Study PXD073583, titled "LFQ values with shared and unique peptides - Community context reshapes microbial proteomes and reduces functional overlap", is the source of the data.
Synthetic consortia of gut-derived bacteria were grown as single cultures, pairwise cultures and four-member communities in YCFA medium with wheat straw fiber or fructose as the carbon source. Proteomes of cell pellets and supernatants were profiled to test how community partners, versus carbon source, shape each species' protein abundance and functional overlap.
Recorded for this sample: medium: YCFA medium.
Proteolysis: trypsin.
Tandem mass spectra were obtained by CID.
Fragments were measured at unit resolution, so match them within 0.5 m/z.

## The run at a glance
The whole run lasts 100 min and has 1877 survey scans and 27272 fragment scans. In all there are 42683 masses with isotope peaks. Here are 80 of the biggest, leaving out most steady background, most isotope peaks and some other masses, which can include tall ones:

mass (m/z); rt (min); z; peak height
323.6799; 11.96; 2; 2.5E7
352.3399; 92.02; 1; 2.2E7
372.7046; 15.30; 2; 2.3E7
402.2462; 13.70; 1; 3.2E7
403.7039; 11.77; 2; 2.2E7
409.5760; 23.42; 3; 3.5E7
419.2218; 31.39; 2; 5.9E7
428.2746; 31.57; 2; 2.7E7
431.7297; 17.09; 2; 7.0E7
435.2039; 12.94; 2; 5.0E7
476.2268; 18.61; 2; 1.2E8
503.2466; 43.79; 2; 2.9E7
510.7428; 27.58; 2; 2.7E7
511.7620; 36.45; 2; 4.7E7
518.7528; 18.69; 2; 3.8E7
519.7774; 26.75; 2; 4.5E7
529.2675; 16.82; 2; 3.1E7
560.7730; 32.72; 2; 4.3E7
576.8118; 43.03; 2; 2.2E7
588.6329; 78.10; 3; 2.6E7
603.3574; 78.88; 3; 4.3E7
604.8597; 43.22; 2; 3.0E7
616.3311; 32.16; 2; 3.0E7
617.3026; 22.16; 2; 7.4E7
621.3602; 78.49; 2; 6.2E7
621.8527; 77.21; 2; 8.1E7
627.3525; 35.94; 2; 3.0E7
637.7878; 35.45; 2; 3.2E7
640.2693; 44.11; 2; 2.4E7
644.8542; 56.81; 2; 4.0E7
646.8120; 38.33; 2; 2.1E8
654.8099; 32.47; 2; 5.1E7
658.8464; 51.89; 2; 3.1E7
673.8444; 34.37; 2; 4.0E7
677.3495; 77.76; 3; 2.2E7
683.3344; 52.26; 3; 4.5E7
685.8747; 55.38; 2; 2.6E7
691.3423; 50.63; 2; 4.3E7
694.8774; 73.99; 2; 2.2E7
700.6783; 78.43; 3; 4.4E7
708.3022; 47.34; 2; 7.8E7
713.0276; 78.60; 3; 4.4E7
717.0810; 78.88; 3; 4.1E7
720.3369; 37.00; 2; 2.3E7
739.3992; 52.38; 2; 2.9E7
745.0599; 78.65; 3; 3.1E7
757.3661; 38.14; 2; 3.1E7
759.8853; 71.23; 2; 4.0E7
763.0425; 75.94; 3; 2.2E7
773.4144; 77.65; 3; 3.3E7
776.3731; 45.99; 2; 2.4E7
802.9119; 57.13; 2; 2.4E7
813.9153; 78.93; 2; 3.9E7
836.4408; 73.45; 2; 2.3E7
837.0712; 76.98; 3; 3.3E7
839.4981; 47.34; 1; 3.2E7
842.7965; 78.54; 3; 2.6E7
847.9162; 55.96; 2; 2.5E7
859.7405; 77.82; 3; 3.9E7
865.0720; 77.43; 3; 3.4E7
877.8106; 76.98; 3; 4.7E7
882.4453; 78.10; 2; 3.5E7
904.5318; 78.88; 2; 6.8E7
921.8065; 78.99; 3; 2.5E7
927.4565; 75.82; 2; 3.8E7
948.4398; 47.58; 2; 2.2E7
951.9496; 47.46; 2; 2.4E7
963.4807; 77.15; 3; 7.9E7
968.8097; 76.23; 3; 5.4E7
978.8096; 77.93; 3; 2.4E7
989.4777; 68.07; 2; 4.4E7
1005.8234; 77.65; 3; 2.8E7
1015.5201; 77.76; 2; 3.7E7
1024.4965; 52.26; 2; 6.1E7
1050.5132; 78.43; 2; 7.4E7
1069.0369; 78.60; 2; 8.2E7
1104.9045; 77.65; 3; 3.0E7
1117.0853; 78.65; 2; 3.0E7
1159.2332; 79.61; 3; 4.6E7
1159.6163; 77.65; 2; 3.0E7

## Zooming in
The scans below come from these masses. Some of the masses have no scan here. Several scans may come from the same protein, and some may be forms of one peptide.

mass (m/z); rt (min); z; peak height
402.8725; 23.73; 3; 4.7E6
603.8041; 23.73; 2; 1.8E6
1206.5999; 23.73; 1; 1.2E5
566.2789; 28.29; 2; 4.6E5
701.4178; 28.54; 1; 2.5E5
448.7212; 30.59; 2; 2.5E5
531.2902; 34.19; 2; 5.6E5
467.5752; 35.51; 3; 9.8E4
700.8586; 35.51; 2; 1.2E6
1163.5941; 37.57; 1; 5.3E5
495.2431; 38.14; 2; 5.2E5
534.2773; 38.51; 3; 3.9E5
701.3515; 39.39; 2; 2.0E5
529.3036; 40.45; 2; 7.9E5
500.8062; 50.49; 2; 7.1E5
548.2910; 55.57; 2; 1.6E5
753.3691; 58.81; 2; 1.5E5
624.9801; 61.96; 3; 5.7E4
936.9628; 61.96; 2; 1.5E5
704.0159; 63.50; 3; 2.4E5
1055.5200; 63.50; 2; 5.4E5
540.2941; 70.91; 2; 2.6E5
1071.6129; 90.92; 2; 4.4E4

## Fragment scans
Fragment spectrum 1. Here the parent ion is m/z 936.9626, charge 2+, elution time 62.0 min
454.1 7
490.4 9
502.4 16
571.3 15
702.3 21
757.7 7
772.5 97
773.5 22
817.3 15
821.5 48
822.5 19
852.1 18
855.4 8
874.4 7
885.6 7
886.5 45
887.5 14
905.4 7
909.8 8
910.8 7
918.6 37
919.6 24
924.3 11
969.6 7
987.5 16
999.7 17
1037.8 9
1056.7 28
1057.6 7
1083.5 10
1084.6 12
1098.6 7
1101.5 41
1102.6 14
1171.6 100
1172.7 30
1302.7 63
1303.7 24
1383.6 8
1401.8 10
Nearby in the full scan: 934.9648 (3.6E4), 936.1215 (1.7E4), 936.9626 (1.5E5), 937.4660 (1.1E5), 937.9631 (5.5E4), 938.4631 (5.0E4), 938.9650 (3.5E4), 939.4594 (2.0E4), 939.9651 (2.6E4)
Peaks accounted for: 490.4 -> y4 | 772.5 -> y7 +PGQ | 886.5 -> y8 +N | 999.7 -> y9 +L | 1056.7 -> y10 +G | 1171.6 -> y11 +N[Deamidated] | 1302.7 -> y12 +M | 1401.8 -> y13 +V | 852.1 -> y16 2+ +GED | 571.3 -> b6 | 702.3 -> b7 +M | 817.3 -> b8 +N[Deamidated] | 874.4 -> b9 +G | 987.5 -> b10 +L | 1101.5 -> b11 +N | 1383.6 -> b14 +PGQ | 454.1 -> b5-H2O | 969.6 -> b10-H2O | 1083.5 -> b11-H2O | 773.5 -> y7 M+1 | 887.5 -> y8 M+1 | 1057.6 -> y10 M+1 | 1102.6 -> b11 M+1 | 1172.7 -> y11 M+1 | 1303.7 -> y12 M+1
Rank 1: AVGEDVMN[Deamidated]GLNPGQMVIK [very strong]

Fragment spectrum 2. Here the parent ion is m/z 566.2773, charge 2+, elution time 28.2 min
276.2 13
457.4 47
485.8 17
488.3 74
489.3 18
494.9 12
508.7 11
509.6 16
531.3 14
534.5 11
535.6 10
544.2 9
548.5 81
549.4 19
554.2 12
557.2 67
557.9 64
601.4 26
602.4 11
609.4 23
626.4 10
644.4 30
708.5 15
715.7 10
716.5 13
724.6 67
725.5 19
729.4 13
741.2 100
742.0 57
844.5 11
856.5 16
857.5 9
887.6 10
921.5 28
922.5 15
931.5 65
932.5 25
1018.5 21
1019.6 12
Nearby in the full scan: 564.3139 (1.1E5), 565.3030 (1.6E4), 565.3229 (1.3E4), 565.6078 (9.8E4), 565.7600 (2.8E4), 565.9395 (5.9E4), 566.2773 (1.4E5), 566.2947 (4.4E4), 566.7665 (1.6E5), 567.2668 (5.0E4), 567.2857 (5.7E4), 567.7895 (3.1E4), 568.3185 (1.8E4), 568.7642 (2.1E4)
Peaks accounted for: 276.2 -> y2 +EK | 488.3 -> y4 +PD | 601.4 -> y5 +L | 729.4 -> y6 +Q | 844.5 -> y7 +D | 931.5 -> y8 +S | 1018.5 -> y9 +S | 531.3 -> b5 | 644.4 -> b6 +L | 856.5 -> b8 +PD | 457.4 -> y8-H2O 2+ | 626.4 -> b6-H2O | 557.2 -> precursor-H2O 2+ | 489.3 -> y4 M+1 | 602.4 -> y5 M+1 | 857.5 -> b8 M+1 | 932.5 -> y8 M+1 | 1019.6 -> y9 M+1
Rank 1: ISSDQLPDEK [very strong]

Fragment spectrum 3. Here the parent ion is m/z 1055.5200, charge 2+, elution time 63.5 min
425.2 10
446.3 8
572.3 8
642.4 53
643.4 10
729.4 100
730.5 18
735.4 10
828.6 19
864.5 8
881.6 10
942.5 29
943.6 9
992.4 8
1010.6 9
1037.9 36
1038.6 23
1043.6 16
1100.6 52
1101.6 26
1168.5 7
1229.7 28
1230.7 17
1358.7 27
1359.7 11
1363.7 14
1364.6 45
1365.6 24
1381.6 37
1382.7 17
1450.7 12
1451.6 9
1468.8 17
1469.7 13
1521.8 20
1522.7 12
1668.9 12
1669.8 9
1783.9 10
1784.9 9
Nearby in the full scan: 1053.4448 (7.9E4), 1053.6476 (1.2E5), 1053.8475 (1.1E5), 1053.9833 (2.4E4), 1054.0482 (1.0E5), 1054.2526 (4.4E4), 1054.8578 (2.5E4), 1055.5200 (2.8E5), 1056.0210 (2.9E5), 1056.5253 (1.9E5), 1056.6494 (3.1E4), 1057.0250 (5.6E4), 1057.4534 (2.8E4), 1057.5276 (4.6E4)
Peaks accounted for: 446.3 -> y4 | 642.4 -> y6 +PV | 729.4 -> y7 +S | 828.6 -> y8 +V | 942.5 -> y9 +N | 1043.6 -> y10 +T | 1100.6 -> y11 +G | 1229.7 -> y12 +E | 1358.7 -> y13 +E | 1521.8 -> y14 +Y | 1668.9 -> y15 +F | 1783.9 -> y16 +D | 881.6 -> b7 | 1010.6 -> b8 +E | 1168.5 -> b10 +GT | 1381.6 -> b12 +NV | 1468.8 -> b13 +S | 425.2 -> b4-NH3 | 572.3 -> b5-NH3 | 735.4 -> b6-NH3 | 864.5 -> b7-NH3 | 992.4 -> b8-H2O | 1363.7 -> b12-H2O | 1364.6 -> b12-NH3 | 1450.7 -> b13-H2O | 643.4 -> y6 M+1 | 730.5 -> y7 M+1 | 943.6 -> y9 M+1 | 1101.6 -> y11 M+1 | 1230.7 -> y12 M+1 | 1359.7 -> y13 M+1 | 1365.6 -> b12-NH3 M+1 | 1382.7 -> b12 M+1 | 1469.7 -> b13 M+1 | 1522.7 -> y14 M+1 | 1669.8 -> y15 M+1 | 1784.9 -> y16 M+1
Rank 1: QVVDFYEEGTNVSPVDIAK [very strong]

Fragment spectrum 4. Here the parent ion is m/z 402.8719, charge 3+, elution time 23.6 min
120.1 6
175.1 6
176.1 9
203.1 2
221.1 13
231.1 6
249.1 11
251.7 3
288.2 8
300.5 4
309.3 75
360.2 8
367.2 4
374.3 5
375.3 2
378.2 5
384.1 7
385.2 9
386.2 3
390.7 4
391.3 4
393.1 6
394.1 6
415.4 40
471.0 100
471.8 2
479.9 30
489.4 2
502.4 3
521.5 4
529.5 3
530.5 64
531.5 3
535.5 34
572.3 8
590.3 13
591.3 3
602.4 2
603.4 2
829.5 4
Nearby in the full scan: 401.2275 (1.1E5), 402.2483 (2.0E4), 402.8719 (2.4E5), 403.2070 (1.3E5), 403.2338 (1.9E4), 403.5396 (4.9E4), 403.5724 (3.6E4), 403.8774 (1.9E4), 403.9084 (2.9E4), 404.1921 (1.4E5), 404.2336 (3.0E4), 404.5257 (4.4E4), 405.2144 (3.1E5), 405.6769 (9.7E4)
Peaks accounted for: 374.3 -> y4 | 502.4 -> y5 +K | 251.7 -> y5 2+ | 309.3 -> y6 2+ +D | 829.5 -> y8 +PD | 415.4 -> y8 2+ | 479.9 -> y9 2+ +E | 530.5 -> y10 2+ +T | 249.1 -> b2 +FT | 378.2 -> b3 +E | 590.3 -> b5 +PD | 471.0 -> y9-H2O 2+ | 231.1 -> b2-H2O | 360.2 -> b3-H2O | 572.3 -> b5-H2O | 221.1 -> a2 | 591.3 -> b5 M+1
Rank 1: FTEPDDKGGIK [very strong]

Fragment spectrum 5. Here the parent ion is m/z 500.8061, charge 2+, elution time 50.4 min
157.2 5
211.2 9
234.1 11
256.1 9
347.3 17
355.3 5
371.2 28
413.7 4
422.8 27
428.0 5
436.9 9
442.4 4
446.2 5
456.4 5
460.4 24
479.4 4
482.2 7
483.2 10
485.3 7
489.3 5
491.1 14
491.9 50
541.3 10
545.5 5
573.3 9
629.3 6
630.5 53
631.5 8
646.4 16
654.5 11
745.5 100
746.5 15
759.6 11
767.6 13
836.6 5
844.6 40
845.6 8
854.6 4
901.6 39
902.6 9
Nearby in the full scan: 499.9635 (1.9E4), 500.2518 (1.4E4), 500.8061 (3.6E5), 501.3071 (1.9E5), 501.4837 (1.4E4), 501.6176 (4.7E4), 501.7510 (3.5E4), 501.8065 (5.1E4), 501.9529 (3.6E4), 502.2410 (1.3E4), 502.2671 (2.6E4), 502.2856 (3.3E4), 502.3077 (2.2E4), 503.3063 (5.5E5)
Peaks accounted for: 234.1 -> y2 +SK | 347.3 -> y3 +L | 460.4 -> y4 +I | 573.3 -> y5 +I | 630.5 -> y6 +G | 745.5 -> y7 +D | 844.6 -> y8 +V | 422.8 -> y8 2+ | 901.6 -> y9 +G | 157.2 -> b2 +VG | 256.1 -> b3 +V | 371.2 -> b4 +D | 541.3 -> b6 +GI | 654.5 -> b7 +I | 767.6 -> b8 +L | 854.6 -> b9 +S | 836.6 -> b9-H2O | 491.9 -> precursor-H2O 2+ | 631.5 -> y6 M+1 | 746.5 -> y7 M+1 | 845.6 -> y8 M+1 | 902.6 -> y9 M+1
Rank 1: VGVDGIILSK [very strong]

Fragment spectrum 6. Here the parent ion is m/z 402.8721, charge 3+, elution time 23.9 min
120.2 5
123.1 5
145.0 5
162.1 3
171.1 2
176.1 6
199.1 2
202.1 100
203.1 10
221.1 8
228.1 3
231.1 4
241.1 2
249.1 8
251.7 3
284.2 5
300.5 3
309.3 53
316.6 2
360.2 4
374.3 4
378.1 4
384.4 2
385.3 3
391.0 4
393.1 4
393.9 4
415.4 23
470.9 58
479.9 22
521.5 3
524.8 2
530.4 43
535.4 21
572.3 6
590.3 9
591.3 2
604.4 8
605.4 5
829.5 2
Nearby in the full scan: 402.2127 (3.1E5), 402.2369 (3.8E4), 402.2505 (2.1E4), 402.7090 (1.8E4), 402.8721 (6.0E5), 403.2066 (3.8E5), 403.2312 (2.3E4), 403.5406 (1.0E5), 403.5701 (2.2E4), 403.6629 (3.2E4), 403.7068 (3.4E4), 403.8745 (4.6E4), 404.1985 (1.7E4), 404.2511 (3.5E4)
The same precursor as scan 4 and at about the same time. Shared peaks include scan 4's b5, y4, y5 2+, y6 2+, y8, y8 2+, y9 2+ and y10 2+.
Peaks accounted for: 374.3 -> y4 | 251.7 -> y5 2+ +K | 309.3 -> y6 2+ +D | 829.5 -> y8 +PD | 415.4 -> y8 2+ | 479.9 -> y9 2+ +E | 530.4 -> y10 2+ +T | 249.1 -> b2 +FT | 378.1 -> b3 +E | 590.3 -> b5 +PD | 470.9 -> y9-H2O 2+ | 231.1 -> b2-H2O | 360.2 -> b3-H2O | 572.3 -> b5-H2O | 221.1 -> a2 | 591.3 -> b5 M+1
Rank 1: FTEPDDKGGIK [very strong]

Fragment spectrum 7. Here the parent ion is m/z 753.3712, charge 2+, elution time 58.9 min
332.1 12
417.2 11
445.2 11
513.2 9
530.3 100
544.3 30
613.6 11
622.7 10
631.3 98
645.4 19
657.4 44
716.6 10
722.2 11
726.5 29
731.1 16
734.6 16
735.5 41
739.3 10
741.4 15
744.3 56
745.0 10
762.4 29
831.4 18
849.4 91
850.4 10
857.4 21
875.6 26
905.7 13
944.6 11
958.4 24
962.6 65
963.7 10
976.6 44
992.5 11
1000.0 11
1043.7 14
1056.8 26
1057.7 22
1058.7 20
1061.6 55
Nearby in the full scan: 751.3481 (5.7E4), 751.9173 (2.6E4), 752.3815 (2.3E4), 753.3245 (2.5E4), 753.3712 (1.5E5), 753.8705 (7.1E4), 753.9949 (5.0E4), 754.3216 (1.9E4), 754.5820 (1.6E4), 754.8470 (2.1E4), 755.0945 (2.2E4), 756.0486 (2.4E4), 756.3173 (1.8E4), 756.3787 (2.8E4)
Peaks accounted for: 530.3 -> y4 | 631.3 -> y5 +T | 762.4 -> y6 +M | 849.4 -> y7 +S | 962.6 -> y8 +L | 1061.6 -> y9 +V | 332.1 -> b3 +MEA | 445.2 -> b4 +I | 544.3 -> b5 +V | 657.4 -> b6 +L | 875.6 -> b8 +SM | 976.6 -> b9 +T | 831.4 -> y7-H2O | 726.5 -> b7-H2O | 857.4 -> b8-H2O | 417.2 -> a4 | 744.3 -> precursor-H2O 2+ | 850.4 -> y7 M+1 | 963.7 -> y8 M+1
Rank 1: MEAIVLSMTPEER [very strong]

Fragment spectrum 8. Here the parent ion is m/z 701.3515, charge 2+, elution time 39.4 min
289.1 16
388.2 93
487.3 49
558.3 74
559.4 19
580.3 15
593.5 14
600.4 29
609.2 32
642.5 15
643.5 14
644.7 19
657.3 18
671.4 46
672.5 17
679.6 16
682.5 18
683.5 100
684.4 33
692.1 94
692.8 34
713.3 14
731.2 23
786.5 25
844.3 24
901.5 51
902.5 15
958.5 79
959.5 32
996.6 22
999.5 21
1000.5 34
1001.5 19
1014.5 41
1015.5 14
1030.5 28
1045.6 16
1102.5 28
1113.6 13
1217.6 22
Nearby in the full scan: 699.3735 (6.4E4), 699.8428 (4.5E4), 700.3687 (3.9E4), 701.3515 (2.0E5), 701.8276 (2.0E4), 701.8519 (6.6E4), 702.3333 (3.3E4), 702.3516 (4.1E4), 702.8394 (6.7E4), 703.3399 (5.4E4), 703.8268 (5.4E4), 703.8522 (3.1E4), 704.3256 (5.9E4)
Peaks accounted for: 289.1 -> y2 +NR | 388.2 -> y3 +V | 487.3 -> y4 +V | 558.3 -> y5 +A | 671.4 -> y6 +I | 786.5 -> y7 +D | 901.5 -> y8 +N[Deamidated] | 958.5 -> y9 +G | 1045.6 -> y10 +S | 1102.5 -> y11 +G | 1217.6 -> y12 +D | 609.2 -> y12 2+ | 731.2 -> b8 | 844.3 -> b9 +I | 1014.5 -> b11 +AV | 1113.6 -> b12 +V | 600.4 -> y12-H2O 2+ | 713.3 -> b8-H2O | 692.1 -> precursor-H2O 2+ | 559.4 -> y5 M+1 | 672.5 -> y6 M+1 | 902.5 -> y8 M+1 | 959.5 -> y9 M+1 | 1015.5 -> b11 M+1
Rank 1: IADGSGN[Deamidated]DIAVVNR [very strong]

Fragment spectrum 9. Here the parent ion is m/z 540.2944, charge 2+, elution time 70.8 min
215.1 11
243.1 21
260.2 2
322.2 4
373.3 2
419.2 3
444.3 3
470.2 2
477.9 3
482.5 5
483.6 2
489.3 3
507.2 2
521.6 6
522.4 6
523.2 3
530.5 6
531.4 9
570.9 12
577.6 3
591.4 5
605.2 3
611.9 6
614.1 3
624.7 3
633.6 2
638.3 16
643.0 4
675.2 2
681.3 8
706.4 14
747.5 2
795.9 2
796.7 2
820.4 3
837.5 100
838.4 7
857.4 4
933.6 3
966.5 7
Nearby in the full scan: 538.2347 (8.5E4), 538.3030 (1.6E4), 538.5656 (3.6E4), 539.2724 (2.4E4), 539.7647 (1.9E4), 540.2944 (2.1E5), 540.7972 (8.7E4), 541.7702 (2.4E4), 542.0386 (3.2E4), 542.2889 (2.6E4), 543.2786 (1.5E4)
Peaks accounted for: 260.2 -> y2 +LK | 373.3 -> y3 +L | 444.3 -> y4 +A | 591.4 -> y5 +F | 706.4 -> y6 +D | 837.5 -> y7 +M | 419.2 -> y7 2+ | 966.5 -> y8 +E | 243.1 -> b2 +LE | 489.3 -> b4 +MD | 933.6 -> b8 | 215.1 -> a2 | 531.4 -> precursor-H2O 2+ | 838.4 -> y7 M+1
Rank 1: LEMDFALLK [very strong]

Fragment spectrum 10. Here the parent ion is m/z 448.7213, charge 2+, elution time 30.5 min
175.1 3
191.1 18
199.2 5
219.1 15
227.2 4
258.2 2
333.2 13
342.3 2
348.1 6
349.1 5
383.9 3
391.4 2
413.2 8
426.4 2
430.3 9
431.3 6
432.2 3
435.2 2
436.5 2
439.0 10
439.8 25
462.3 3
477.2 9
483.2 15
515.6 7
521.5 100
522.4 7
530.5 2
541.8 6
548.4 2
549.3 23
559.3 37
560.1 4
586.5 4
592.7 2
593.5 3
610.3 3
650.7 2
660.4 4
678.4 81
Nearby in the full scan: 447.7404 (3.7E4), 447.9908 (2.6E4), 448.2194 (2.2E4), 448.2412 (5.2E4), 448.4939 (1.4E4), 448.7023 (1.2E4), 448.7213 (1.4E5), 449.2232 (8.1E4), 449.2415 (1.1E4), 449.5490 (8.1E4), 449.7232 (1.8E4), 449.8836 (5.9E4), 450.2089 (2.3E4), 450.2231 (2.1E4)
Peaks accounted for: 462.3 -> y4 | 549.3 -> y5 +S | 678.4 -> y6 +E | 413.2 -> y7 2+ +F | 219.1 -> b2 +AF | 348.1 -> b3 +E | 435.2 -> b4 +S | 548.4 -> b5 +L | 660.4 -> y6-H2O | 191.1 -> a2 | 439.8 -> precursor-H2O 2+
Rank 1: AFESLSDK [very strong]

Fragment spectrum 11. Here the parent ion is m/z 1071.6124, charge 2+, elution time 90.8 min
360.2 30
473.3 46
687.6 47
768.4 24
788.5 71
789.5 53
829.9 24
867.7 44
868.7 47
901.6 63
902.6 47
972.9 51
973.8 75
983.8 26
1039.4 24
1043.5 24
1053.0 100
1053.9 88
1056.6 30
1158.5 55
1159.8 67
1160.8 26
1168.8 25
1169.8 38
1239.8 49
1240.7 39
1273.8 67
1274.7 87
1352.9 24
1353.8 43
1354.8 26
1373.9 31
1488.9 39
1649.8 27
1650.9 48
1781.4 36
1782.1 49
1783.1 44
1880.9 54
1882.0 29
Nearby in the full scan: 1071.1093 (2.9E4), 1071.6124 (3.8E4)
Peaks accounted for: none made
Rank 1: not identified

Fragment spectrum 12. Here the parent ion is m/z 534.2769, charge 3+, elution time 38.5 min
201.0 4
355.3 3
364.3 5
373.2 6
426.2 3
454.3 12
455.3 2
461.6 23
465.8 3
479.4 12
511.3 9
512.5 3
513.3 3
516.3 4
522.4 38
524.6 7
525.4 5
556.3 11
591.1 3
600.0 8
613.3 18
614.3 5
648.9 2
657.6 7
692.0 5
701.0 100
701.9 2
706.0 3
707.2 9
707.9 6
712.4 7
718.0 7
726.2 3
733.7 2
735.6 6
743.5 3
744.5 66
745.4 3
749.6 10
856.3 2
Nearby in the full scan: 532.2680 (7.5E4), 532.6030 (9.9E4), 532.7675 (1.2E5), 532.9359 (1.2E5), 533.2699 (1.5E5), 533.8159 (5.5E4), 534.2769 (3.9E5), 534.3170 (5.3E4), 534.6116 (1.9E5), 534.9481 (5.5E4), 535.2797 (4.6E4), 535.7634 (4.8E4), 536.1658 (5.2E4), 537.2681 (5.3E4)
Peaks accounted for: 373.2 -> y6 2+ | 479.4 -> y8 2+ +PD | 600.0 -> y10 2+ +QL | 657.6 -> y11 2+ +D | 701.0 -> y12 2+ +S | 744.5 -> y13 2+ +S | 201.0 -> b2 +IS | 856.3 -> b8 | 613.3 -> b11-NH3 2+ or b11-H2O 2+
Rank 1: ISSDQLPDEKELAR [strong]

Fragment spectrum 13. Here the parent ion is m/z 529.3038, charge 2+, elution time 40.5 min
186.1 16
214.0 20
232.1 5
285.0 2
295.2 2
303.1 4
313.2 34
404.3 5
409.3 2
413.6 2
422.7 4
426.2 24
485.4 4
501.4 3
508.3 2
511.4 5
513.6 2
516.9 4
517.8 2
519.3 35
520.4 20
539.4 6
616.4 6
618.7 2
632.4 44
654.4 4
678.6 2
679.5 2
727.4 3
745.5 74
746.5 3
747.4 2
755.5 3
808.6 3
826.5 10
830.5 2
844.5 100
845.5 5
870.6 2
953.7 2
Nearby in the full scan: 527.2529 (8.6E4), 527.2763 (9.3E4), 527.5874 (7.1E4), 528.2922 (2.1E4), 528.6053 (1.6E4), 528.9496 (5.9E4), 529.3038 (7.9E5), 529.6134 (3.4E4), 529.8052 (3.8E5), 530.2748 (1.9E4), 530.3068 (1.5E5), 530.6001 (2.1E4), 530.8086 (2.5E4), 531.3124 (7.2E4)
Peaks accounted for: 232.1 -> y2 +GR | 303.1 -> y3 +A | 404.3 -> y4 +T | 519.3 -> y5 +D | 632.4 -> y6 +L | 745.5 -> y7 +I | 844.5 -> y8 +V | 422.7 -> y8 2+ | 214.0 -> b2 +NV | 313.2 -> b3 +V | 426.2 -> b4 +I | 539.4 -> b5 +L | 654.4 -> b6 +D | 755.5 -> b7 +T | 826.5 -> b8 +A | 727.4 -> y7-H2O | 295.2 -> b3-H2O | 409.3 -> b4-NH3 | 808.6 -> b8-H2O | 186.1 -> a2 | 511.4 -> a5 | 746.5 -> y7 M+1 | 845.5 -> y8 M+1
Rank 1: NVVILDTAGR [very strong]

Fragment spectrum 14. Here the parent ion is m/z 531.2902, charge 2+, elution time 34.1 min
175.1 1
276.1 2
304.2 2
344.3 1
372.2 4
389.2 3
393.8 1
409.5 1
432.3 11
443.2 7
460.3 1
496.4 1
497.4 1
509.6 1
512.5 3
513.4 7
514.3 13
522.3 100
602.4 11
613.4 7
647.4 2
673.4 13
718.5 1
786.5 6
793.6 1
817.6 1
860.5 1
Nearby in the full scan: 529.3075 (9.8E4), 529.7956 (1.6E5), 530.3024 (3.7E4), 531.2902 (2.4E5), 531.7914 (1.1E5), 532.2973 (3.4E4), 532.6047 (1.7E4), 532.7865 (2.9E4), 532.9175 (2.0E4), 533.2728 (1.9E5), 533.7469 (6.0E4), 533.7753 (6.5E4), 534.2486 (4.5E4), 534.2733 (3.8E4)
Peaks accounted for: 304.2 -> y2 +ER | 432.3 -> y3 +Q | 602.4 -> y5 +AV | 673.4 -> y6 +A | 786.5 -> y7 +I | 389.2 -> b3 +QFI | 460.3 -> b4 +A | 372.2 -> b3-NH3 | 443.2 -> b4-NH3 | 613.4 -> b6-NH3 | 514.3 -> b5-NH3 or y4-NH3 | 522.3 -> precursor-H2O 2+
Rank 1: QFIAAVQER [strong]

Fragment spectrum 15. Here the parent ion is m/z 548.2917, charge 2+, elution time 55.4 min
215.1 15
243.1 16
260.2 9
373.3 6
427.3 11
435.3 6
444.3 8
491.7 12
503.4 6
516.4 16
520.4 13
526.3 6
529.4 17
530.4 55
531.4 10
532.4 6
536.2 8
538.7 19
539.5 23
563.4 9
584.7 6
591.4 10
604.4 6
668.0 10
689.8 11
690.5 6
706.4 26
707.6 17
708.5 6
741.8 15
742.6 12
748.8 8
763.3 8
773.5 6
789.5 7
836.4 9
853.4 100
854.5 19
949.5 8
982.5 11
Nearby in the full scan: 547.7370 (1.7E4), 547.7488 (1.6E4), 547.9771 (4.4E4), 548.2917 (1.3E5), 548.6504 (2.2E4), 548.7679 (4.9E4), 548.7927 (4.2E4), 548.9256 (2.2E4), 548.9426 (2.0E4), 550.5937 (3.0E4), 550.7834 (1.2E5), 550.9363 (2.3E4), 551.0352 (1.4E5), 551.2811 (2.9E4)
Relative to scan 9, this peptide measures about 15.99 Da heavier. The peaks in common include scan 9's b2, y2, y3, y4, y5 and y6. Moved by the same mass: scan 9's b8 to 949.5, y7 to 853.4, y8 to 982.5.
Peaks accounted for: 260.2 -> y2 +LK | 373.3 -> y3 +L | 444.3 -> y4 +A | 591.4 -> y5 +F | 706.4 -> y6 +D | 853.4 -> y7 +M[Oxidation] | 982.5 -> y8 +E | 491.7 -> y8 2+ | 243.1 -> b2 +LE | 949.5 -> b8 | 215.1 -> a2 | 427.3 -> y4-NH3 or y7 2+ | 836.4 -> b7 or y7-NH3 | 539.5 -> precursor-H2O 2+ | 854.5 -> y7 M+1
Rank 1: LEM[Oxidation]DFALLK [very strong]

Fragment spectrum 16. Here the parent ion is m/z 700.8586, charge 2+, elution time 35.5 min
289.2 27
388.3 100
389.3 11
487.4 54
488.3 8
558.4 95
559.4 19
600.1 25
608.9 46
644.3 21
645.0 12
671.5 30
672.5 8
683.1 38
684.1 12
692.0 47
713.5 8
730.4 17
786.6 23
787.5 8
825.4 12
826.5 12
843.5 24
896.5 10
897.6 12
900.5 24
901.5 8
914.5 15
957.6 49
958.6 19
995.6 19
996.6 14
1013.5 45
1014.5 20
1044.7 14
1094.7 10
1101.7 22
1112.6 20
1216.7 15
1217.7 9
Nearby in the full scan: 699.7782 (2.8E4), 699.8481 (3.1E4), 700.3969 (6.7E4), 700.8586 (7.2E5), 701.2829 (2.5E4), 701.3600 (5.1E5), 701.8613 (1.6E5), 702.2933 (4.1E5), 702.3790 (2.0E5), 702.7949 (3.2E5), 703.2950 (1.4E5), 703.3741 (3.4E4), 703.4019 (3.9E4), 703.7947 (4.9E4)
Against scan 8, this peptide measures about 0.99 Da lighter. Recurring here: that scan's y2, y3, y4, y5, y6, y7 and y12 2+.
Peaks accounted for: 289.2 -> y2 +NR | 388.3 -> y3 +V | 487.4 -> y4 +V | 558.4 -> y5 +A | 671.5 -> y6 +I | 786.6 -> y7 +D | 900.5 -> y8 +N | 957.6 -> y9 +G | 1044.7 -> y10 +S | 1101.7 -> y11 +G | 1216.7 -> y12 +D | 608.9 -> y12 2+ | 644.3 -> y13 2+ +A | 730.4 -> b8 | 843.5 -> b9 +I | 914.5 -> b10 +A | 1013.5 -> b11 +V | 1112.6 -> b12 +V | 600.1 -> y12-H2O 2+ | 825.4 -> b9-H2O | 896.5 -> b10-H2O | 897.6 -> b10-NH3 | 995.6 -> b11-H2O | 1094.7 -> b12-H2O | 692.0 -> precursor-H2O 2+ | 389.3 -> y3 M+1 | 488.3 -> y4 M+1 | 559.4 -> y5 M+1 | 672.5 -> y6 M+1 | 787.5 -> y7 M+1 | 901.5 -> y8 M+1 | 958.6 -> y9 M+1 | 1014.5 -> b11 M+1 | 1217.7 -> y12 M+1
Rank 1: IADGSGNDIAVVNR [very strong]

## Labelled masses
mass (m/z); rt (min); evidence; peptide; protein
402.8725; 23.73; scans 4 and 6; FTEPDDKGGIK; Condensation domain-containing protein (A0A1M5ZDZ8)
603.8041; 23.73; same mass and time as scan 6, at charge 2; FTEPDDKGGIK; Condensation domain-containing protein (A0A1M5ZDZ8)
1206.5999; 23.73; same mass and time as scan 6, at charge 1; FTEPDDKGGIK; Condensation domain-containing protein (A0A1M5ZDZ8)
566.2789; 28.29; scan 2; ISSDQLPDEK; ffh
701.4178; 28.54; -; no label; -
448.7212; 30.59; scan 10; AFESLSDK; ffh
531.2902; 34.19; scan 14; QFIAAVQER; ffh
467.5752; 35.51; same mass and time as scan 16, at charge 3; IADGSGNDIAVVNR; ffh
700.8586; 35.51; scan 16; IADGSGNDIAVVNR; ffh
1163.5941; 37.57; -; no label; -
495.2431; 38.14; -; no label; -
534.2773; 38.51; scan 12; ISSDQLPDEKELAR; ffh
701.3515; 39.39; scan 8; IADGSGN[Deamidated]DIAVVNR; ffh
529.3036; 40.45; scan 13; NVVILDTAGR; ffh
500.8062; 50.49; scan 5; VGVDGIILSK; ffh
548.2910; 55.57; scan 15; LEM[Oxidation]DFALLK; Condensation domain-containing protein (A0A1M5ZDZ8)
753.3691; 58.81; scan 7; MEAIVLSMTPEER; ffh
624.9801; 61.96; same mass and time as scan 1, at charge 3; AVGEDVMN[Deamidated]GLNPGQMVIK; ffh
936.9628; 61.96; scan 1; AVGEDVMN[Deamidated]GLNPGQMVIK; ffh
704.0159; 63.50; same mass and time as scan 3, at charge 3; QVVDFYEEGTNVSPVDIAK; ffh
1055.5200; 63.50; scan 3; QVVDFYEEGTNVSPVDIAK; ffh
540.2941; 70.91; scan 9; LEMDFALLK; Condensation domain-containing protein (A0A1M5ZDZ8)
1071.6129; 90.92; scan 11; no label; -

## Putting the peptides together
- Scans 1, 2, 3, 5, 7, 8, 10, 12, 13, 14 and 16: 10 peptides of Signal recognition particle protein (ffh, A0A1M5TCE0, Butyrivibrio fibrisolvens). These scans cover residues 2-9, 51-77, 156-174, 186-195, 241-250, 363-389 and 403-416 of its 459 residues.
- Scans 4, 6, 9 and 15: 2 peptides of Condensation domain-containing protein (SAMN02745229_02180, A0A1M5ZDZ8, Butyrivibrio fibrisolvens). These scans cover residues 37-45 and 62-72 of its 461 residues.